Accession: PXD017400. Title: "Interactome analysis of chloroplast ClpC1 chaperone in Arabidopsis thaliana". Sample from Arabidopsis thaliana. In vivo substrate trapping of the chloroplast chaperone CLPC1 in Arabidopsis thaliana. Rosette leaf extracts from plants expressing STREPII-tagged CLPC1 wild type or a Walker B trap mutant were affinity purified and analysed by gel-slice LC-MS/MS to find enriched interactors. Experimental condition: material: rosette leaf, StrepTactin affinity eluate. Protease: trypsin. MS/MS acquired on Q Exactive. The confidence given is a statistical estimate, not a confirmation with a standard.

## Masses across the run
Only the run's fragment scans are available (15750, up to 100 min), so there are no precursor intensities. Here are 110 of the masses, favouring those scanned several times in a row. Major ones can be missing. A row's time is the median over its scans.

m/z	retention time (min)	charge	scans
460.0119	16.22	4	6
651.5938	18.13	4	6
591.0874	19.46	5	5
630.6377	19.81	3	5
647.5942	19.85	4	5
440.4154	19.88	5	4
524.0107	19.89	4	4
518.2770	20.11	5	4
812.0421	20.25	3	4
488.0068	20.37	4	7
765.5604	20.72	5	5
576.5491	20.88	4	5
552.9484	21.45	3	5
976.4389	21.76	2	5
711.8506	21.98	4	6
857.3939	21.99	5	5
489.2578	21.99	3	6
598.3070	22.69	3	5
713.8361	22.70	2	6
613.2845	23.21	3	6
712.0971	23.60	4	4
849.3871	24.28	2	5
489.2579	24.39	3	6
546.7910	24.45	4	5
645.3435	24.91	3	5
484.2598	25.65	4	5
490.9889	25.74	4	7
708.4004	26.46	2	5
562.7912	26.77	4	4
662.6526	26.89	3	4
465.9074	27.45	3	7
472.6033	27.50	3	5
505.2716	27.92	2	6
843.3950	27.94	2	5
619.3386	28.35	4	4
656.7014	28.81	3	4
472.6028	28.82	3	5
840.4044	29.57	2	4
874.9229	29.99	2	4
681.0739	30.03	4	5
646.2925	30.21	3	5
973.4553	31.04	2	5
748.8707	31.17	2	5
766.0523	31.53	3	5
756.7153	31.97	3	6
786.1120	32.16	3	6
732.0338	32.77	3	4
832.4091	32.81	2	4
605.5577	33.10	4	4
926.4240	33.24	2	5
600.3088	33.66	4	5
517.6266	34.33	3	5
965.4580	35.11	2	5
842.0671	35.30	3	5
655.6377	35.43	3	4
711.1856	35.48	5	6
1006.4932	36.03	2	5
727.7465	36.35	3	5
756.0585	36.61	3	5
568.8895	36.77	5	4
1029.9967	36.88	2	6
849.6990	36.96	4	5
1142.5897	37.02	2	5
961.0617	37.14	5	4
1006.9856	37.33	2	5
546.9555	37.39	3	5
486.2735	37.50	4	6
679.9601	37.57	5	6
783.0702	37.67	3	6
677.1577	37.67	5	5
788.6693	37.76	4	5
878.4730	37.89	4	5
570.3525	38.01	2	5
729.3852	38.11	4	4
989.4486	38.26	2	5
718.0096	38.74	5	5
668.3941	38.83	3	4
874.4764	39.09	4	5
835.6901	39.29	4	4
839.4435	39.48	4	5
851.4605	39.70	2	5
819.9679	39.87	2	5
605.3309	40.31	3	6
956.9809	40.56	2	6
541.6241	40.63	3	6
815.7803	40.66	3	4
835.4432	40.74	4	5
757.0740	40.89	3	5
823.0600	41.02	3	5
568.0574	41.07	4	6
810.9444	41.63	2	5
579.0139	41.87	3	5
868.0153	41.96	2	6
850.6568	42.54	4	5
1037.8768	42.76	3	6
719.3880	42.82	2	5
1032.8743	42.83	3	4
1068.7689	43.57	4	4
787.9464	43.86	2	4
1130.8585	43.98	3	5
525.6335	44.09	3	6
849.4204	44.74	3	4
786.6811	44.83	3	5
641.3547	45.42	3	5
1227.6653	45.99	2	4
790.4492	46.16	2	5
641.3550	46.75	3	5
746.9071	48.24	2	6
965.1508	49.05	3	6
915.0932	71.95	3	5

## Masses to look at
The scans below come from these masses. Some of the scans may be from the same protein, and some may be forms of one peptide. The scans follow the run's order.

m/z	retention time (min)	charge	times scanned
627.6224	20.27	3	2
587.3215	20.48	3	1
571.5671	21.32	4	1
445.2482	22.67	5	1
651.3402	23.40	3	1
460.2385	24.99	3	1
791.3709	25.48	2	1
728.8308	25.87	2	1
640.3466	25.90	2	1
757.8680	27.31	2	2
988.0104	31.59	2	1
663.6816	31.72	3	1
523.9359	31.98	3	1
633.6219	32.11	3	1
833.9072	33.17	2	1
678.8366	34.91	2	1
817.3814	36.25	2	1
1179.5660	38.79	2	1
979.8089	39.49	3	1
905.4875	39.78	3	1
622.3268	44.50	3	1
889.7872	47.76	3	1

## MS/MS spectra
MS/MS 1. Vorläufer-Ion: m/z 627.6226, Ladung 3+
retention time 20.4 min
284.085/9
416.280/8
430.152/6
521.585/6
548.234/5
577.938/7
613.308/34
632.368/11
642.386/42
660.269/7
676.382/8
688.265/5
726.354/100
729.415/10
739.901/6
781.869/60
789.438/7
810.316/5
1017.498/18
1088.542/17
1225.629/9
Potential peptides:
#1 DGEQPEHANC[Propionamide]SPEGLVK - low
Peak labels: y13 2+ at 726.354; y14-NH3 2+ at 781.869; y6 at 642.386; y11 2+ at 613.308; y9 at 1017.498; y10 at 1088.542; y7 at 729.415; b3-H2O at 284.085; y4 at 416.280; b4 at 430.152

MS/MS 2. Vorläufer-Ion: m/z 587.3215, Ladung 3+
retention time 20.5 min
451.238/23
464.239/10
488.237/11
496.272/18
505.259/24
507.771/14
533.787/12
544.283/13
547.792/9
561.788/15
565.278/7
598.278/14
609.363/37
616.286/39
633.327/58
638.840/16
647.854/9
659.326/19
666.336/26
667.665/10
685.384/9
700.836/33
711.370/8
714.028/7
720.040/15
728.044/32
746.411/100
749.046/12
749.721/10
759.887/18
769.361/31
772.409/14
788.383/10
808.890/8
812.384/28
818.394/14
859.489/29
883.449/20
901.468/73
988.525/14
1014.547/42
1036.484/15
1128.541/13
Potential peptides:
#1 IKKEDASEIIQQTEK - very high
Peak labels: y6 at 746.411; b8 at 901.468; y5 at 633.327; b9 at 1014.547; y5-NH3 at 616.286; y7 at 859.489; y4 at 505.259; b8 2+ at 451.238; b8-H2O at 883.449; y13 2+ at 759.887; b9 2+ at 507.771; y8 at 988.525; b7 at 772.409; y4-NH3 at 488.237; b6 at 685.384

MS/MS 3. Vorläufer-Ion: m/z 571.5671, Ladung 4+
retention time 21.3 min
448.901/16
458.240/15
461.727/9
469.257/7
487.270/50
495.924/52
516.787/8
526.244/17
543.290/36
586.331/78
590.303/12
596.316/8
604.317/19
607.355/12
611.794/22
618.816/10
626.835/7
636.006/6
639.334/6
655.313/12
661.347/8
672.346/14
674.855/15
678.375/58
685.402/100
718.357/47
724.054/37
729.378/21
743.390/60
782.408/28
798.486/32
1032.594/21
Potential peptides:
#1 IHKDLLKNEC[Carbamidomethyl]PHIVVGTPGR - very high
Peak labels: y7 at 685.402; y6 at 586.331; b12 2+ at 743.390; y18 3+ at 678.375; b12 3+ at 495.924; y5 at 487.270; y13 2+ at 718.357; y19 3+ at 724.054; y8 at 798.486; y14 2+ at 782.408; y10 at 1032.594; b11 2+ at 674.855; b5 at 607.355; y12 2+ at 661.347; y5-H2O at 469.257

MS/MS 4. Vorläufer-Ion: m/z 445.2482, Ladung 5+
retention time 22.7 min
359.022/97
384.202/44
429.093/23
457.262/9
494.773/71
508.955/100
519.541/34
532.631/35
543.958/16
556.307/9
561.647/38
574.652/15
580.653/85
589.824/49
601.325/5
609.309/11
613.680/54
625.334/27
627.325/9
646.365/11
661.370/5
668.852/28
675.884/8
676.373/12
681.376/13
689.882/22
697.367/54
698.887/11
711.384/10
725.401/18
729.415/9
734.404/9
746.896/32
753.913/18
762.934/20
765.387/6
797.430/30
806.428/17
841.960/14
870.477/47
Potential peptides:
#1 FVHVGSAGVTRPERPGLDLSK - high
Peak labels: y14 3+ at 508.955; y17 3+ at 580.653; y18 3+ at 613.680; y17 2+ at 870.477; b3 at 384.202; y16 3+ at 561.647; y15 3+ at 532.631; y14 2+ at 762.934; y13-H2O 2+ at 725.401; y14-H2O 2+ at 753.913; y16 2+ at 841.960; y12-NH3 2+ at 676.373; b6-H2O at 609.309; b11 2+ at 556.307; y7 at 729.415; y13 2+ at 734.404; b6 at 627.325; y12-H2O 2+ at 675.884

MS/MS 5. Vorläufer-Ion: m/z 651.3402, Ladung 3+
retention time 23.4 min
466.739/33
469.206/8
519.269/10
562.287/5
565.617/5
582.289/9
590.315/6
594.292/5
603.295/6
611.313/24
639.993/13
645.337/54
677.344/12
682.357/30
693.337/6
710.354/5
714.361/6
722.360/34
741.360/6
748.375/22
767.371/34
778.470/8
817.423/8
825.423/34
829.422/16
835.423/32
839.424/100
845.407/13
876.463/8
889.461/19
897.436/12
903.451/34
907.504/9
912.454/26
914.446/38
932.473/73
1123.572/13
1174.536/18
Potential peptides:
#1 RPEIDAFSEELRPHQK - very high
Peak labels: b14 2+ at 839.424; precursor-H2O 3+ at 645.337; b12 2+ at 722.360; b15 2+ at 903.451; b6 at 682.357; b5 at 611.313; y15-H2O 2+ at 889.461; b10 at 1174.536; b7 at 829.422; y9 at 1123.572; y7 at 907.504; y6 at 778.470; y9 2+ at 562.287; b5-NH3 at 594.292

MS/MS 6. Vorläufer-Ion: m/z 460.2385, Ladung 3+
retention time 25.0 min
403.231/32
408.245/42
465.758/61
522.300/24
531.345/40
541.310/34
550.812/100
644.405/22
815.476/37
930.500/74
Potential peptides:
#1 DYGLDGNLKEVR - very high
Peak labels: y10 2+ at 550.812; y8 at 930.500; y8 2+ at 465.758; y7 2+ at 408.245; y7 at 815.476; y3 at 403.231; y9 2+ at 522.300; y5 at 644.405

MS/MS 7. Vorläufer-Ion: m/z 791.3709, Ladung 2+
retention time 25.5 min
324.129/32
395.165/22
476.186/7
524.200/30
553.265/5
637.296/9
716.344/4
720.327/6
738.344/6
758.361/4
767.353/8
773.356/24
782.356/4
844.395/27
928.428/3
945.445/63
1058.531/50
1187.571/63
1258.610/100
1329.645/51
Potential peptides:
#1 [Formyl]-SHAAELTAGYYNTR - moderate
#2 S[Formyl]HAAELTAGYYNTR - very low
Peak labels for the leading candidate: y11 at 1258.610; y8 at 945.445; y10 at 1187.571; y12 at 1329.645; y9 at 1058.531; b3 at 324.129; y7 at 844.395; y6 at 773.356; b4 at 395.165; b6 at 637.296; b7 at 738.344; b7-H2O at 720.327; precursor-H2O 2+ at 782.356; y5 at 716.344; y8-NH3 at 928.428

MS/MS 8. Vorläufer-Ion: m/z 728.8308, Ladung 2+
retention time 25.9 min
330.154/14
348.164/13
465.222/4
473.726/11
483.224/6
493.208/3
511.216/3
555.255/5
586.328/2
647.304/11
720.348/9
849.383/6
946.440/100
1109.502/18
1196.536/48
Potential peptides:
#1 YPSYPESNGTWR - very high
Peak labels: y8 at 946.440; y10 at 1196.536; y9 at 1109.502; y8 2+ at 473.726; y11 2+ at 647.304; y6 at 720.348; y7 at 849.383; a4 at 483.224; y9 2+ at 555.255; b4-H2O at 493.208; b4 at 511.216

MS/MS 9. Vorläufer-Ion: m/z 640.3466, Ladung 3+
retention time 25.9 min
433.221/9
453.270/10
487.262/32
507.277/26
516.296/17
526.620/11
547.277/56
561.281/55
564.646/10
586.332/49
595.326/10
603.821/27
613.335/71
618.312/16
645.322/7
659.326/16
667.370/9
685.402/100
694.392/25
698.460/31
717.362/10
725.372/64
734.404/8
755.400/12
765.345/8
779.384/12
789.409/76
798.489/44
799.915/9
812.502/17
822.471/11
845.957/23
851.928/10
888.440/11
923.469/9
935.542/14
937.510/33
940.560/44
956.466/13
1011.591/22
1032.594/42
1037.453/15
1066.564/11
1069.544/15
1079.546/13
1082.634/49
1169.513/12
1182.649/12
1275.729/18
Against scan 3, this peptide measures about 364.22 Da lighter. Recurring here: scan 3's y5, y6, y7, y8 and y10. Shifted by that mass, divided by the ion's charge: that scan's b12 2+ to 561.281 (b9 2+ here).
Potential peptides:
#1 DLLKNEC[Propionamide]PHIVVGTPGR - high
Peak labels: y7 at 685.402; y14 2+ at 789.409; y13 2+ at 725.372; b9 2+ at 561.281; y6 at 586.332; y8 at 798.489; y10 at 1032.594; y5 at 487.262; y11 2+ at 603.821; y15 2+ at 845.957; y9 at 935.542; b4-NH3 at 453.270

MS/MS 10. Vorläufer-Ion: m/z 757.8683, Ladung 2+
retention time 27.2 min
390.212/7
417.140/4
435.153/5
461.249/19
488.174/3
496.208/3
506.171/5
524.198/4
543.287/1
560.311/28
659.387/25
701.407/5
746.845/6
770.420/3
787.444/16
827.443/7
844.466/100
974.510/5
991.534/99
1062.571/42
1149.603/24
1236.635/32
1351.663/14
Potential peptides:
#1 YDSSAFGQVVATNR - very high
Peak labels: y8 at 844.466; y9 at 991.534; y10 at 1062.571; y12 at 1236.635; y5 at 560.311; y6 at 659.387; y11 at 1149.603; y4 at 461.249; y7 at 787.444; y13 at 1351.663; y3 at 390.212; y8-NH3 at 827.443; y9-NH3 at 974.510; b4-H2O at 435.153; b5 at 524.198; a5 at 496.208; y7-NH3 at 770.420; y5-NH3 at 543.287

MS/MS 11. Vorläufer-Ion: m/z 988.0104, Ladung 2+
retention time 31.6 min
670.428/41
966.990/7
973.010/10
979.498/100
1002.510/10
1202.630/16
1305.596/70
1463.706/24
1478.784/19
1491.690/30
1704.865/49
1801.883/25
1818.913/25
Potential peptides:
#1 RNPEYISLGC[Carbamidomethyl]DSVPVLR - high
Peak labels: precursor-NH3 2+ at 979.498; b11 at 1305.596; y15 at 1704.865; y6 at 670.428; b13 at 1491.690; y16-NH3 at 1801.883; y16 at 1818.913; a13 at 1463.706; y13 at 1478.784; y11 at 1202.630; y9 at 1002.510

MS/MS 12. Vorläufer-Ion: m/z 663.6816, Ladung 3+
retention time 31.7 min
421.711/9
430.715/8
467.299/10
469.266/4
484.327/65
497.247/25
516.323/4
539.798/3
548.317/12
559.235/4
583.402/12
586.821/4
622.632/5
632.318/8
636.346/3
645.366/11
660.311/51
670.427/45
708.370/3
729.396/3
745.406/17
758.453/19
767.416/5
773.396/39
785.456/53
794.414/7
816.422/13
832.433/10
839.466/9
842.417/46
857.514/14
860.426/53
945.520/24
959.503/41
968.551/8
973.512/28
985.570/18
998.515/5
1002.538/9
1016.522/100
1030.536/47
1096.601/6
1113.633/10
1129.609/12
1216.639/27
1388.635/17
Compared with scan 11, this peptide measures about 14.02 Da heavier. The peaks in common include scan 11's y6. Shifted by that mass: that scan's y9 to 1016.522, y11 to 1216.639.
Potential peptides:
#1 RNPEYISLGC[Propionamide]DSVPVLR - high
Peak labels: y9 at 1016.522; y4 at 484.327; y7 at 785.456; b7 at 860.426; b5 at 660.311; b9 at 1030.536; b7-H2O at 842.417; y6 at 670.427; y8 at 959.503; b6 at 773.396; b8 at 973.512; y11 at 1216.639; b4 at 497.247; a8 at 945.520; a6 at 745.406; b12-H2O at 1388.635; y5 at 583.402; y10 at 1129.609; y4-NH3 at 467.299; a7 at 832.433; a9 at 1002.538; b7-H2O 2+ at 421.711; a5 at 632.318; b7 2+ at 430.715; y9-H2O at 998.515

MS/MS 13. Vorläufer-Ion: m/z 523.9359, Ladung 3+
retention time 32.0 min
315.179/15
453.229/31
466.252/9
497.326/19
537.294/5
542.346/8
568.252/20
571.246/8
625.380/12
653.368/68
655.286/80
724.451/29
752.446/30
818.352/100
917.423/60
Potential peptides:
#1 GRTPIQVYSDFMR - very high
Peak labels: y6 at 818.352; y5 at 655.286; b6 at 653.368; y7 at 917.423; y3 at 453.229; b7 at 752.446; a7 at 724.451; y4 at 568.252; b3 at 315.179; a6 at 625.380

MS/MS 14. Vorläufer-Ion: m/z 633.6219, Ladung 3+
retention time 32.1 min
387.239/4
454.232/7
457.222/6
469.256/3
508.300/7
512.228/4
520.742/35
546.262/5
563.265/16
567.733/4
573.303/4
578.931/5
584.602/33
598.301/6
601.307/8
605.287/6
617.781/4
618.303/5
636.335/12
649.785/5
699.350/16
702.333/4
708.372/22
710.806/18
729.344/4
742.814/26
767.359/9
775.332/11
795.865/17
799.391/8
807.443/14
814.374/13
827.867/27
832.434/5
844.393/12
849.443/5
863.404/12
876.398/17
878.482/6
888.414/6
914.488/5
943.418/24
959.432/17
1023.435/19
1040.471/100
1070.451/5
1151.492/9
Potential peptides:
#1 FPGIGEFQC[Carbamidomethyl]YDKYM[Oxidation]K - very high
Peak labels: y14 3+ at 584.602; y13 2+ at 827.867; y11 2+ at 742.814; y7 at 1023.435; y7-CH4SO at 959.432; y14 2+ at 876.398; y5-CH4SO at 636.335; y14-CH4SO 2+ at 844.393; y6 at 863.404; y8 at 1151.492; b6 at 601.307; y9 2+ at 649.785; y8-NH3 2+ at 567.733; a6 at 573.303; y9-CH4SO 2+ at 617.781
Probably co-isolated: NLPEDTEFFR, 2+, precursor 634.31. Ions: b4 at 454.232; y3 at 469.256; y4 at 598.301; y5 at 699.350; y6 at 814.374; y7 at 943.418; y8 at 1040.471

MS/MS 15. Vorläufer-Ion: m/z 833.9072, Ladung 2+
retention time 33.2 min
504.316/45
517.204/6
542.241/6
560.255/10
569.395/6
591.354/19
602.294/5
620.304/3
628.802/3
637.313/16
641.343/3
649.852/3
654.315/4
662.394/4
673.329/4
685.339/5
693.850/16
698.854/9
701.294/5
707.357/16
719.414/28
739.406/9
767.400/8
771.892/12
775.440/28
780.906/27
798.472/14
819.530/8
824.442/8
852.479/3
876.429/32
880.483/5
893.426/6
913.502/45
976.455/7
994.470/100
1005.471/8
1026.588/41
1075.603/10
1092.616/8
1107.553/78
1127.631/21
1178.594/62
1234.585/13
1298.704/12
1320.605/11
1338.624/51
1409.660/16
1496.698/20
Potential peptides:
#1 GISAC[Carbamidomethyl]AIC[Carbamidomethyl]DGASPLFK - very high
Peak labels: y9 at 994.470; y10 at 1107.553; y11 at 1178.594; y12 at 1338.624; y4 at 504.316; y7 at 719.414; y14 at 1496.698; y5 at 591.354; y13 at 1409.660; y12-H2O at 1320.605; b6 at 560.255; y9-H2O at 976.455; b6-H2O at 542.241; b7 at 673.329; y6 at 662.394

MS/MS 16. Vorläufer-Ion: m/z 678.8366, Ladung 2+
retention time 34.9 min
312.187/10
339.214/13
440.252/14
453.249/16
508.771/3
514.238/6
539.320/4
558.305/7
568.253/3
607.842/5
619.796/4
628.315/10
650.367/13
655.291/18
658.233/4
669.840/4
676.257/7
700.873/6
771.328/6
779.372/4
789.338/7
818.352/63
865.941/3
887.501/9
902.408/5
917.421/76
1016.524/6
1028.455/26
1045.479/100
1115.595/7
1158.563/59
Relative to scan 13, this peptide measures about 213.13 Da lighter. Shared peaks include that scan's y4, y5, y6 and y7. Moved by the same mass: that scan's b6 to 440.252 (b4 here), b7 to 539.320 (b5 here).
Potential peptides:
#1 TPIQVYSDFMR - very high
Peak labels: y8 at 1045.479; y7 at 917.421; y6 at 818.352; y9 at 1158.563; y8-NH3 at 1028.455; y5 at 655.291; b4 at 440.252; y10 2+ at 628.315; y8-H2O 2+ at 514.238; y10-NH3 2+ at 619.796; b5 at 539.320; y4 at 568.253

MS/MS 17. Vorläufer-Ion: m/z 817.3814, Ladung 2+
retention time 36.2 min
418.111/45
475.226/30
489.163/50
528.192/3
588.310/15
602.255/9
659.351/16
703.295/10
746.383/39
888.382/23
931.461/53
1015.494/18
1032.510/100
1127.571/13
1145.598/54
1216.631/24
Potential peptides:
#1 [Acetyl]-MDEALTNASAIGDQR - very high
Peak labels: y10 at 1032.510; y11 at 1145.598; y9 at 931.461; b4 at 489.163; y7 at 746.383; y4 at 475.226; y12 at 1216.631; b8 at 888.382; y10-NH3 at 1015.494; y6 at 659.351; y5 at 588.310; y11-H2O at 1127.571; b6 at 703.295; b5 at 602.255

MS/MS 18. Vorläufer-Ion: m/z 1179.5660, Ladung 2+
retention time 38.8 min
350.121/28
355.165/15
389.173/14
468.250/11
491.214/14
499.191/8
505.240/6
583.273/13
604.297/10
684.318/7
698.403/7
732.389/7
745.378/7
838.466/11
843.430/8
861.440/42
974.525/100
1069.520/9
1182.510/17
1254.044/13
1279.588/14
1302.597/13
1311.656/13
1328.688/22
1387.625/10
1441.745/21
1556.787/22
Potential peptides:
#1 FEVDIKELPEQIDTSTYM[Oxidation]PS - high
Peak labels: b8 at 974.525; b7 at 861.440; b11 at 1328.688; b13 at 1556.787; b12 at 1441.745; b4 at 491.214; internal-PEQID at 583.273; b11-NH3 at 1311.656; b5 at 604.297; b18-H2O 2+ at 1069.520; b7-H2O at 843.430; b6 at 732.389; internal-PEQIDT at 684.318

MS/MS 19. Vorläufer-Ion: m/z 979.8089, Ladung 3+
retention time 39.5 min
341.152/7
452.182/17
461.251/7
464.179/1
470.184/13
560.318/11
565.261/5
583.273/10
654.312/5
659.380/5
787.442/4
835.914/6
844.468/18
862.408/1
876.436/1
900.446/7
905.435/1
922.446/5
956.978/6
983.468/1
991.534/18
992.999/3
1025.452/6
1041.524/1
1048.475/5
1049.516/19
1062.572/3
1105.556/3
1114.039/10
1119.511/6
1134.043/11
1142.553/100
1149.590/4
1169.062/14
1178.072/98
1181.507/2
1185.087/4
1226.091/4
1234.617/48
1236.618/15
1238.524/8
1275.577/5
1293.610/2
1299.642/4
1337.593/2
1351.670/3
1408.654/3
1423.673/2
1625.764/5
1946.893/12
Relative to scan 10, this peptide measures about 1422.68 Da heavier. Recurring here: scan 10's y6, y7, y8, y9, y10, y11, y12 and y13. Moved by the same mass: that scan's b5 to 1946.893 (b19 here).
Potential peptides:
#1 [Gln->pyro-Glu]-QAGTELAGENALERYDSSAFGQVVATNR - very high
Peak labels: y21 2+ at 1142.553; y22 2+ at 1178.072; y23 2+ at 1234.617; y19 2+ at 1049.516; y9 at 991.534; y8 at 844.468; b5-H2O at 452.182; y12 at 1236.618; y22-H2O 2+ at 1169.062; b5 at 470.184; b19 at 1946.893; y5 at 560.318; y21-NH3 2+ at 1134.043; y20 2+ at 1114.039; b6 at 583.273; b4 at 341.152; y16 2+ at 900.446; y4 at 461.251; y15 2+ at 835.914; b11 at 1025.452; y17 2+ at 956.978; y6 at 659.380; b7 at 654.312; b6-H2O at 565.261; y23-NH3 2+ at 1226.091; y11 at 1149.590; y7 at 787.442; y13 at 1351.670; y10 at 1062.572; b14 at 1423.673

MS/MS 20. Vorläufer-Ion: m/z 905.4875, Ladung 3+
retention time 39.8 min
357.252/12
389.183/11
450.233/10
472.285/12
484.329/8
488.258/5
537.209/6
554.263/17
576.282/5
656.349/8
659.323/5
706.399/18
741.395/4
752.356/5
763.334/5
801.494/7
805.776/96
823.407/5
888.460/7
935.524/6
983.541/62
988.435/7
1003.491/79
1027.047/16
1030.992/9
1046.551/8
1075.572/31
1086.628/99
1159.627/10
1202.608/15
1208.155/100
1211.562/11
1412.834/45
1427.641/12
Potential peptides:
#1 [Acetyl]-SVAPPAPSPPPFDPTKPSTPISFPIK - high
Peak labels: y23 2+ at 1208.155; y10 at 1086.628; y23 3+ at 805.776; y18 2+ at 983.541; y13 at 1412.834; y20 2+ at 1075.572; internal-PPPFD at 554.263; y19 2+ at 1027.047; y3 at 357.252; internal-PPAPS at 450.233; y22 2+ at 1159.627; y7 at 801.494

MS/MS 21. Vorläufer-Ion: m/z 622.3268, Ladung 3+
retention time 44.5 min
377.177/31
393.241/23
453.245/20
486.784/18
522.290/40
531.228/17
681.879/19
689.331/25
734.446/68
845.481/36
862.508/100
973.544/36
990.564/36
Potential peptides:
#1 LFEGQNWQQLVEFVK - high
Peak labels: y7 at 862.508; y6 at 734.446; y4 at 522.290; y8 at 990.564; y7-NH3 at 845.481; y8-NH3 at 973.544; b6 at 689.331; y8-H2O 2+ at 486.784

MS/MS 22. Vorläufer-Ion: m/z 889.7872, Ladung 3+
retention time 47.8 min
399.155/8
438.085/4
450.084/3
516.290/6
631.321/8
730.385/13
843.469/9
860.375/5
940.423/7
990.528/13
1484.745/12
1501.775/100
Potential peptides:
#1 SM[Oxidation]SYADGLVLIPADDLFLVDNVQR - high
Peak labels: y13 at 1501.775; y8 at 990.528; y6 at 730.385; y13-NH3 at 1484.745; y7 at 843.469; y5 at 631.321; internal-PADD at 399.155; b9 at 940.423; y4 at 516.290

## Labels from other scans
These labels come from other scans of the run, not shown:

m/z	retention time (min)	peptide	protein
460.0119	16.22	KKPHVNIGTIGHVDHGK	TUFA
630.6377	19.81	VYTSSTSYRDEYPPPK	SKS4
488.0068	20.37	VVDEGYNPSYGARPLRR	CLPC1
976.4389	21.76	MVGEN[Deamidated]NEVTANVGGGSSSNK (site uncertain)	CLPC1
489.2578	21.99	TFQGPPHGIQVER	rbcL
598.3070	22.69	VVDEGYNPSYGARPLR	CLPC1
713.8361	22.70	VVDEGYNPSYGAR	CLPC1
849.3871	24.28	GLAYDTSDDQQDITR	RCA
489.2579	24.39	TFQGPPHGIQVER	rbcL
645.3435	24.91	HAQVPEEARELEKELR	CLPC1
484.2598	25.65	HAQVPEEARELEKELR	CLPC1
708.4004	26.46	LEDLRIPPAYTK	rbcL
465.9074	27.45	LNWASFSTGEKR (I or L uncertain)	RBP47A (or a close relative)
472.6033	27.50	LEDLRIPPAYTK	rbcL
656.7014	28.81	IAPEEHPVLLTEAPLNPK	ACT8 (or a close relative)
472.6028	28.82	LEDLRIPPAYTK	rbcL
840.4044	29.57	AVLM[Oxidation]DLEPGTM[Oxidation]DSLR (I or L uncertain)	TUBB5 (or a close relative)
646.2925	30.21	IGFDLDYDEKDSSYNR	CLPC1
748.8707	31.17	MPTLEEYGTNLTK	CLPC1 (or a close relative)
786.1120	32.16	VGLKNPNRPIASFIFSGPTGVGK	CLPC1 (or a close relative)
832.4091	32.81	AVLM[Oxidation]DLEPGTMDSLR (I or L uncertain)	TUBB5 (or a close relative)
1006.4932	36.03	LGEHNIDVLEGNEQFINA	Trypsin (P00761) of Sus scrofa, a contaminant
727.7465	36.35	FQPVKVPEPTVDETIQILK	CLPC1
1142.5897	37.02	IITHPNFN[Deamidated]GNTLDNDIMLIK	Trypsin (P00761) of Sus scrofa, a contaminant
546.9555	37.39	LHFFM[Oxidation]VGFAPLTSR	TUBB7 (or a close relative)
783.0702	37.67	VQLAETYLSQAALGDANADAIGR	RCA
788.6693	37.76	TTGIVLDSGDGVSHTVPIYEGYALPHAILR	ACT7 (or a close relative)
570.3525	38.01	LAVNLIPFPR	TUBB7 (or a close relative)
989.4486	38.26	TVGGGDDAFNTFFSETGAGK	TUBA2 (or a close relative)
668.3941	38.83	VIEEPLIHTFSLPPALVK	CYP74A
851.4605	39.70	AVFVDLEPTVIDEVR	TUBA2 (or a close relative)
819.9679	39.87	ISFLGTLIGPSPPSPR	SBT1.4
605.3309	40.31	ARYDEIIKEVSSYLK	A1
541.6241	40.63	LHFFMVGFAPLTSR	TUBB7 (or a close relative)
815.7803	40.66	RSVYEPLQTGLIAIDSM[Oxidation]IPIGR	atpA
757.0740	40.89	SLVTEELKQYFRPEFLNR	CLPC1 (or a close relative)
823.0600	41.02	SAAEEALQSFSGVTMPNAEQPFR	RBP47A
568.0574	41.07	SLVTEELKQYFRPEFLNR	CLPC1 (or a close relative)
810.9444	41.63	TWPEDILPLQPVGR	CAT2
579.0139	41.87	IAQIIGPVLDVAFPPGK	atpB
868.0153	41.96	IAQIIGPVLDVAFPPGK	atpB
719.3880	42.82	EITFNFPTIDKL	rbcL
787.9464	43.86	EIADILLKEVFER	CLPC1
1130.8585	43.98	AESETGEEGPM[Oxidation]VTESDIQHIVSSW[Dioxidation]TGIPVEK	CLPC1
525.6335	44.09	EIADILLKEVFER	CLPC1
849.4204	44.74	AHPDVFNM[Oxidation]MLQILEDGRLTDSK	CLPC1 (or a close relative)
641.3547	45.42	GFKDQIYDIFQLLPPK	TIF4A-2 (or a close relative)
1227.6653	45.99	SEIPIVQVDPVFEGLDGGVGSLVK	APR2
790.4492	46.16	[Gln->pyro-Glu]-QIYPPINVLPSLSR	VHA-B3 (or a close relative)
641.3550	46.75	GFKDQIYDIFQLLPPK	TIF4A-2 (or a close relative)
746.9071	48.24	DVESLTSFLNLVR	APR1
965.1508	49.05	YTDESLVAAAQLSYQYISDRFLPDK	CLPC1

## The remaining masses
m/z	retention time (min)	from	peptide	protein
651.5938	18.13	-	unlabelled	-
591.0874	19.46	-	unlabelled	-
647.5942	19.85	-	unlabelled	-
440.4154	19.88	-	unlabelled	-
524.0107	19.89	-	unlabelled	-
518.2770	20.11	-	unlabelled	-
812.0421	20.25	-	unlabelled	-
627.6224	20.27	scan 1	DGEQPEHANC[Propionamide]SPEGLVK (only a guess)	BAM3, if the peptide is right
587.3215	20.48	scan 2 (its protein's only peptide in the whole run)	IKKEDASEIIQQTEK	At5g27470 (rests on one peptide)
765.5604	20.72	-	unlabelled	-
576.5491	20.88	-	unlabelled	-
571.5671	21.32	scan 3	IHKDLLKNEC[Carbamidomethyl]PHIVVGTPGR	RH56
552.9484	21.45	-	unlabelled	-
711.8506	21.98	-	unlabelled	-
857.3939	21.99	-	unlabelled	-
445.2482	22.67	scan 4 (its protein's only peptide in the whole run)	FVHVGSAGVTRPERPGLDLSK	NAD(P)-binding Rossmann-fold superfamily protein (F4JRN8) (rests on one peptide)
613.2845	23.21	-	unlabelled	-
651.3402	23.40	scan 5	RPEIDAFSEELRPHQK	CSN4
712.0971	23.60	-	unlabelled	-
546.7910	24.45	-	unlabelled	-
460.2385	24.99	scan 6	DYGLDGNLKEVR	Uncharacterized protein At2g44760 (O80515)
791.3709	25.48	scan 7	[Formyl]-SHAAELTAGYYNTR (site uncertain)	BAM3
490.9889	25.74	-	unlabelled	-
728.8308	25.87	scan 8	YPSYPESNGTWR	BAM3
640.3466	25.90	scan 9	DLLKNEC[Propionamide]PHIVVGTPGR	RH56
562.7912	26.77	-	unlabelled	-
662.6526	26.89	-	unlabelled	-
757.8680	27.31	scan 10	YDSSAFGQVVATNR	BAM3
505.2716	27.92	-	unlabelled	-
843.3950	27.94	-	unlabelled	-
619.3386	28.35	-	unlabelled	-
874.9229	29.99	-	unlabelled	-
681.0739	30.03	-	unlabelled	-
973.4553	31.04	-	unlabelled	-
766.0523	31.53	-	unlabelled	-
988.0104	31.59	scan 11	RNPEYISLGC[Carbamidomethyl]DSVPVLR	BAM3
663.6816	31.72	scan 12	RNPEYISLGC[Propionamide]DSVPVLR	BAM3
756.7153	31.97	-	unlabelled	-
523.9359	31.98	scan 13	GRTPIQVYSDFMR	BAM3
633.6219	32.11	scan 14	FPGIGEFQC[Carbamidomethyl]YDKYM[Oxidation]K	BAM3
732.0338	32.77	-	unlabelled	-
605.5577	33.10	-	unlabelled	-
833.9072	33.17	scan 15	GISAC[Carbamidomethyl]AIC[Carbamidomethyl]DGASPLFK	NTRC
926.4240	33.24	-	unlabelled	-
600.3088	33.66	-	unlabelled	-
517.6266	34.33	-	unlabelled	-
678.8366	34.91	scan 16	TPIQVYSDFMR	BAM3
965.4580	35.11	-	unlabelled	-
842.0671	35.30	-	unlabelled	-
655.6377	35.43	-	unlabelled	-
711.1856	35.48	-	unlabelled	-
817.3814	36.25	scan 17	[Acetyl]-MDEALTNASAIGDQR	CSN4
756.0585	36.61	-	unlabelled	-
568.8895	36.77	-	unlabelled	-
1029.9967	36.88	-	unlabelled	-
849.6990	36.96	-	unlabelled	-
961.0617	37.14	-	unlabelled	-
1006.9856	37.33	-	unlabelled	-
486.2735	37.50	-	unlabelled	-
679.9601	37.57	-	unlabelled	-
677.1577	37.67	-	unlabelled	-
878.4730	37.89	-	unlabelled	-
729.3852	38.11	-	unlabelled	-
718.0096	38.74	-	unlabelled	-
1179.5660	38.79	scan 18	FEVDIKELPEQIDTSTYM[Oxidation]PS	RH56 (or a close relative)
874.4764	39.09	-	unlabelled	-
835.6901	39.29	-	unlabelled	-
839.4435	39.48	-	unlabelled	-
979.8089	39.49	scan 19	[Gln->pyro-Glu]-QAGTELAGENALERYDSSAFGQVVATNR	BAM3
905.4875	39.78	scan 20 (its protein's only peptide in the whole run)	[Acetyl]-SVAPPAPSPPPFDPTKPSTPISFPIK	ENGASE1 (rests on one peptide)
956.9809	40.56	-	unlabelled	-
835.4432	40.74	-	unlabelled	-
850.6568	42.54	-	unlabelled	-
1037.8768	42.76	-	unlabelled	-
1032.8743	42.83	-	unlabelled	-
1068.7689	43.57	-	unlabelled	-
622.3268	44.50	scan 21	LFEGQNWQQLVEFVK	BAM3
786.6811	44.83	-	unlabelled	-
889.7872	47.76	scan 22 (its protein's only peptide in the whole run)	SM[Oxidation]SYADGLVLIPADDLFLVDNVQR	PCH2 (rests on one peptide)
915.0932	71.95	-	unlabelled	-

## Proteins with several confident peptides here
- Scans 3, 9 and 18: 3 peptides of DEAD-box ATP-dependent RNA helicase 56 (RH56, Q9LFN6). These scans cover residues 157-176 and 408-427 of its 427 residues. 1 of the peptides could also come from a close relative.
- Scans 5 and 17: 2 peptides of COP9 signalosome complex subunit 4 (CSN4, Q8L5U0). These scans cover residues 1-15 and 274-289 of its 397 residues.
- Scans 7, 8, 10, 11, 12, 13, 14, 16, 19 and 21: 9 peptides of Beta-amylase 3, chloroplastic (BAM3, O23553). These scans cover residues 204-233, 262-288, 383-396, 448-475 and 494-508 of its 548 residues. Scan 1 may belong here too.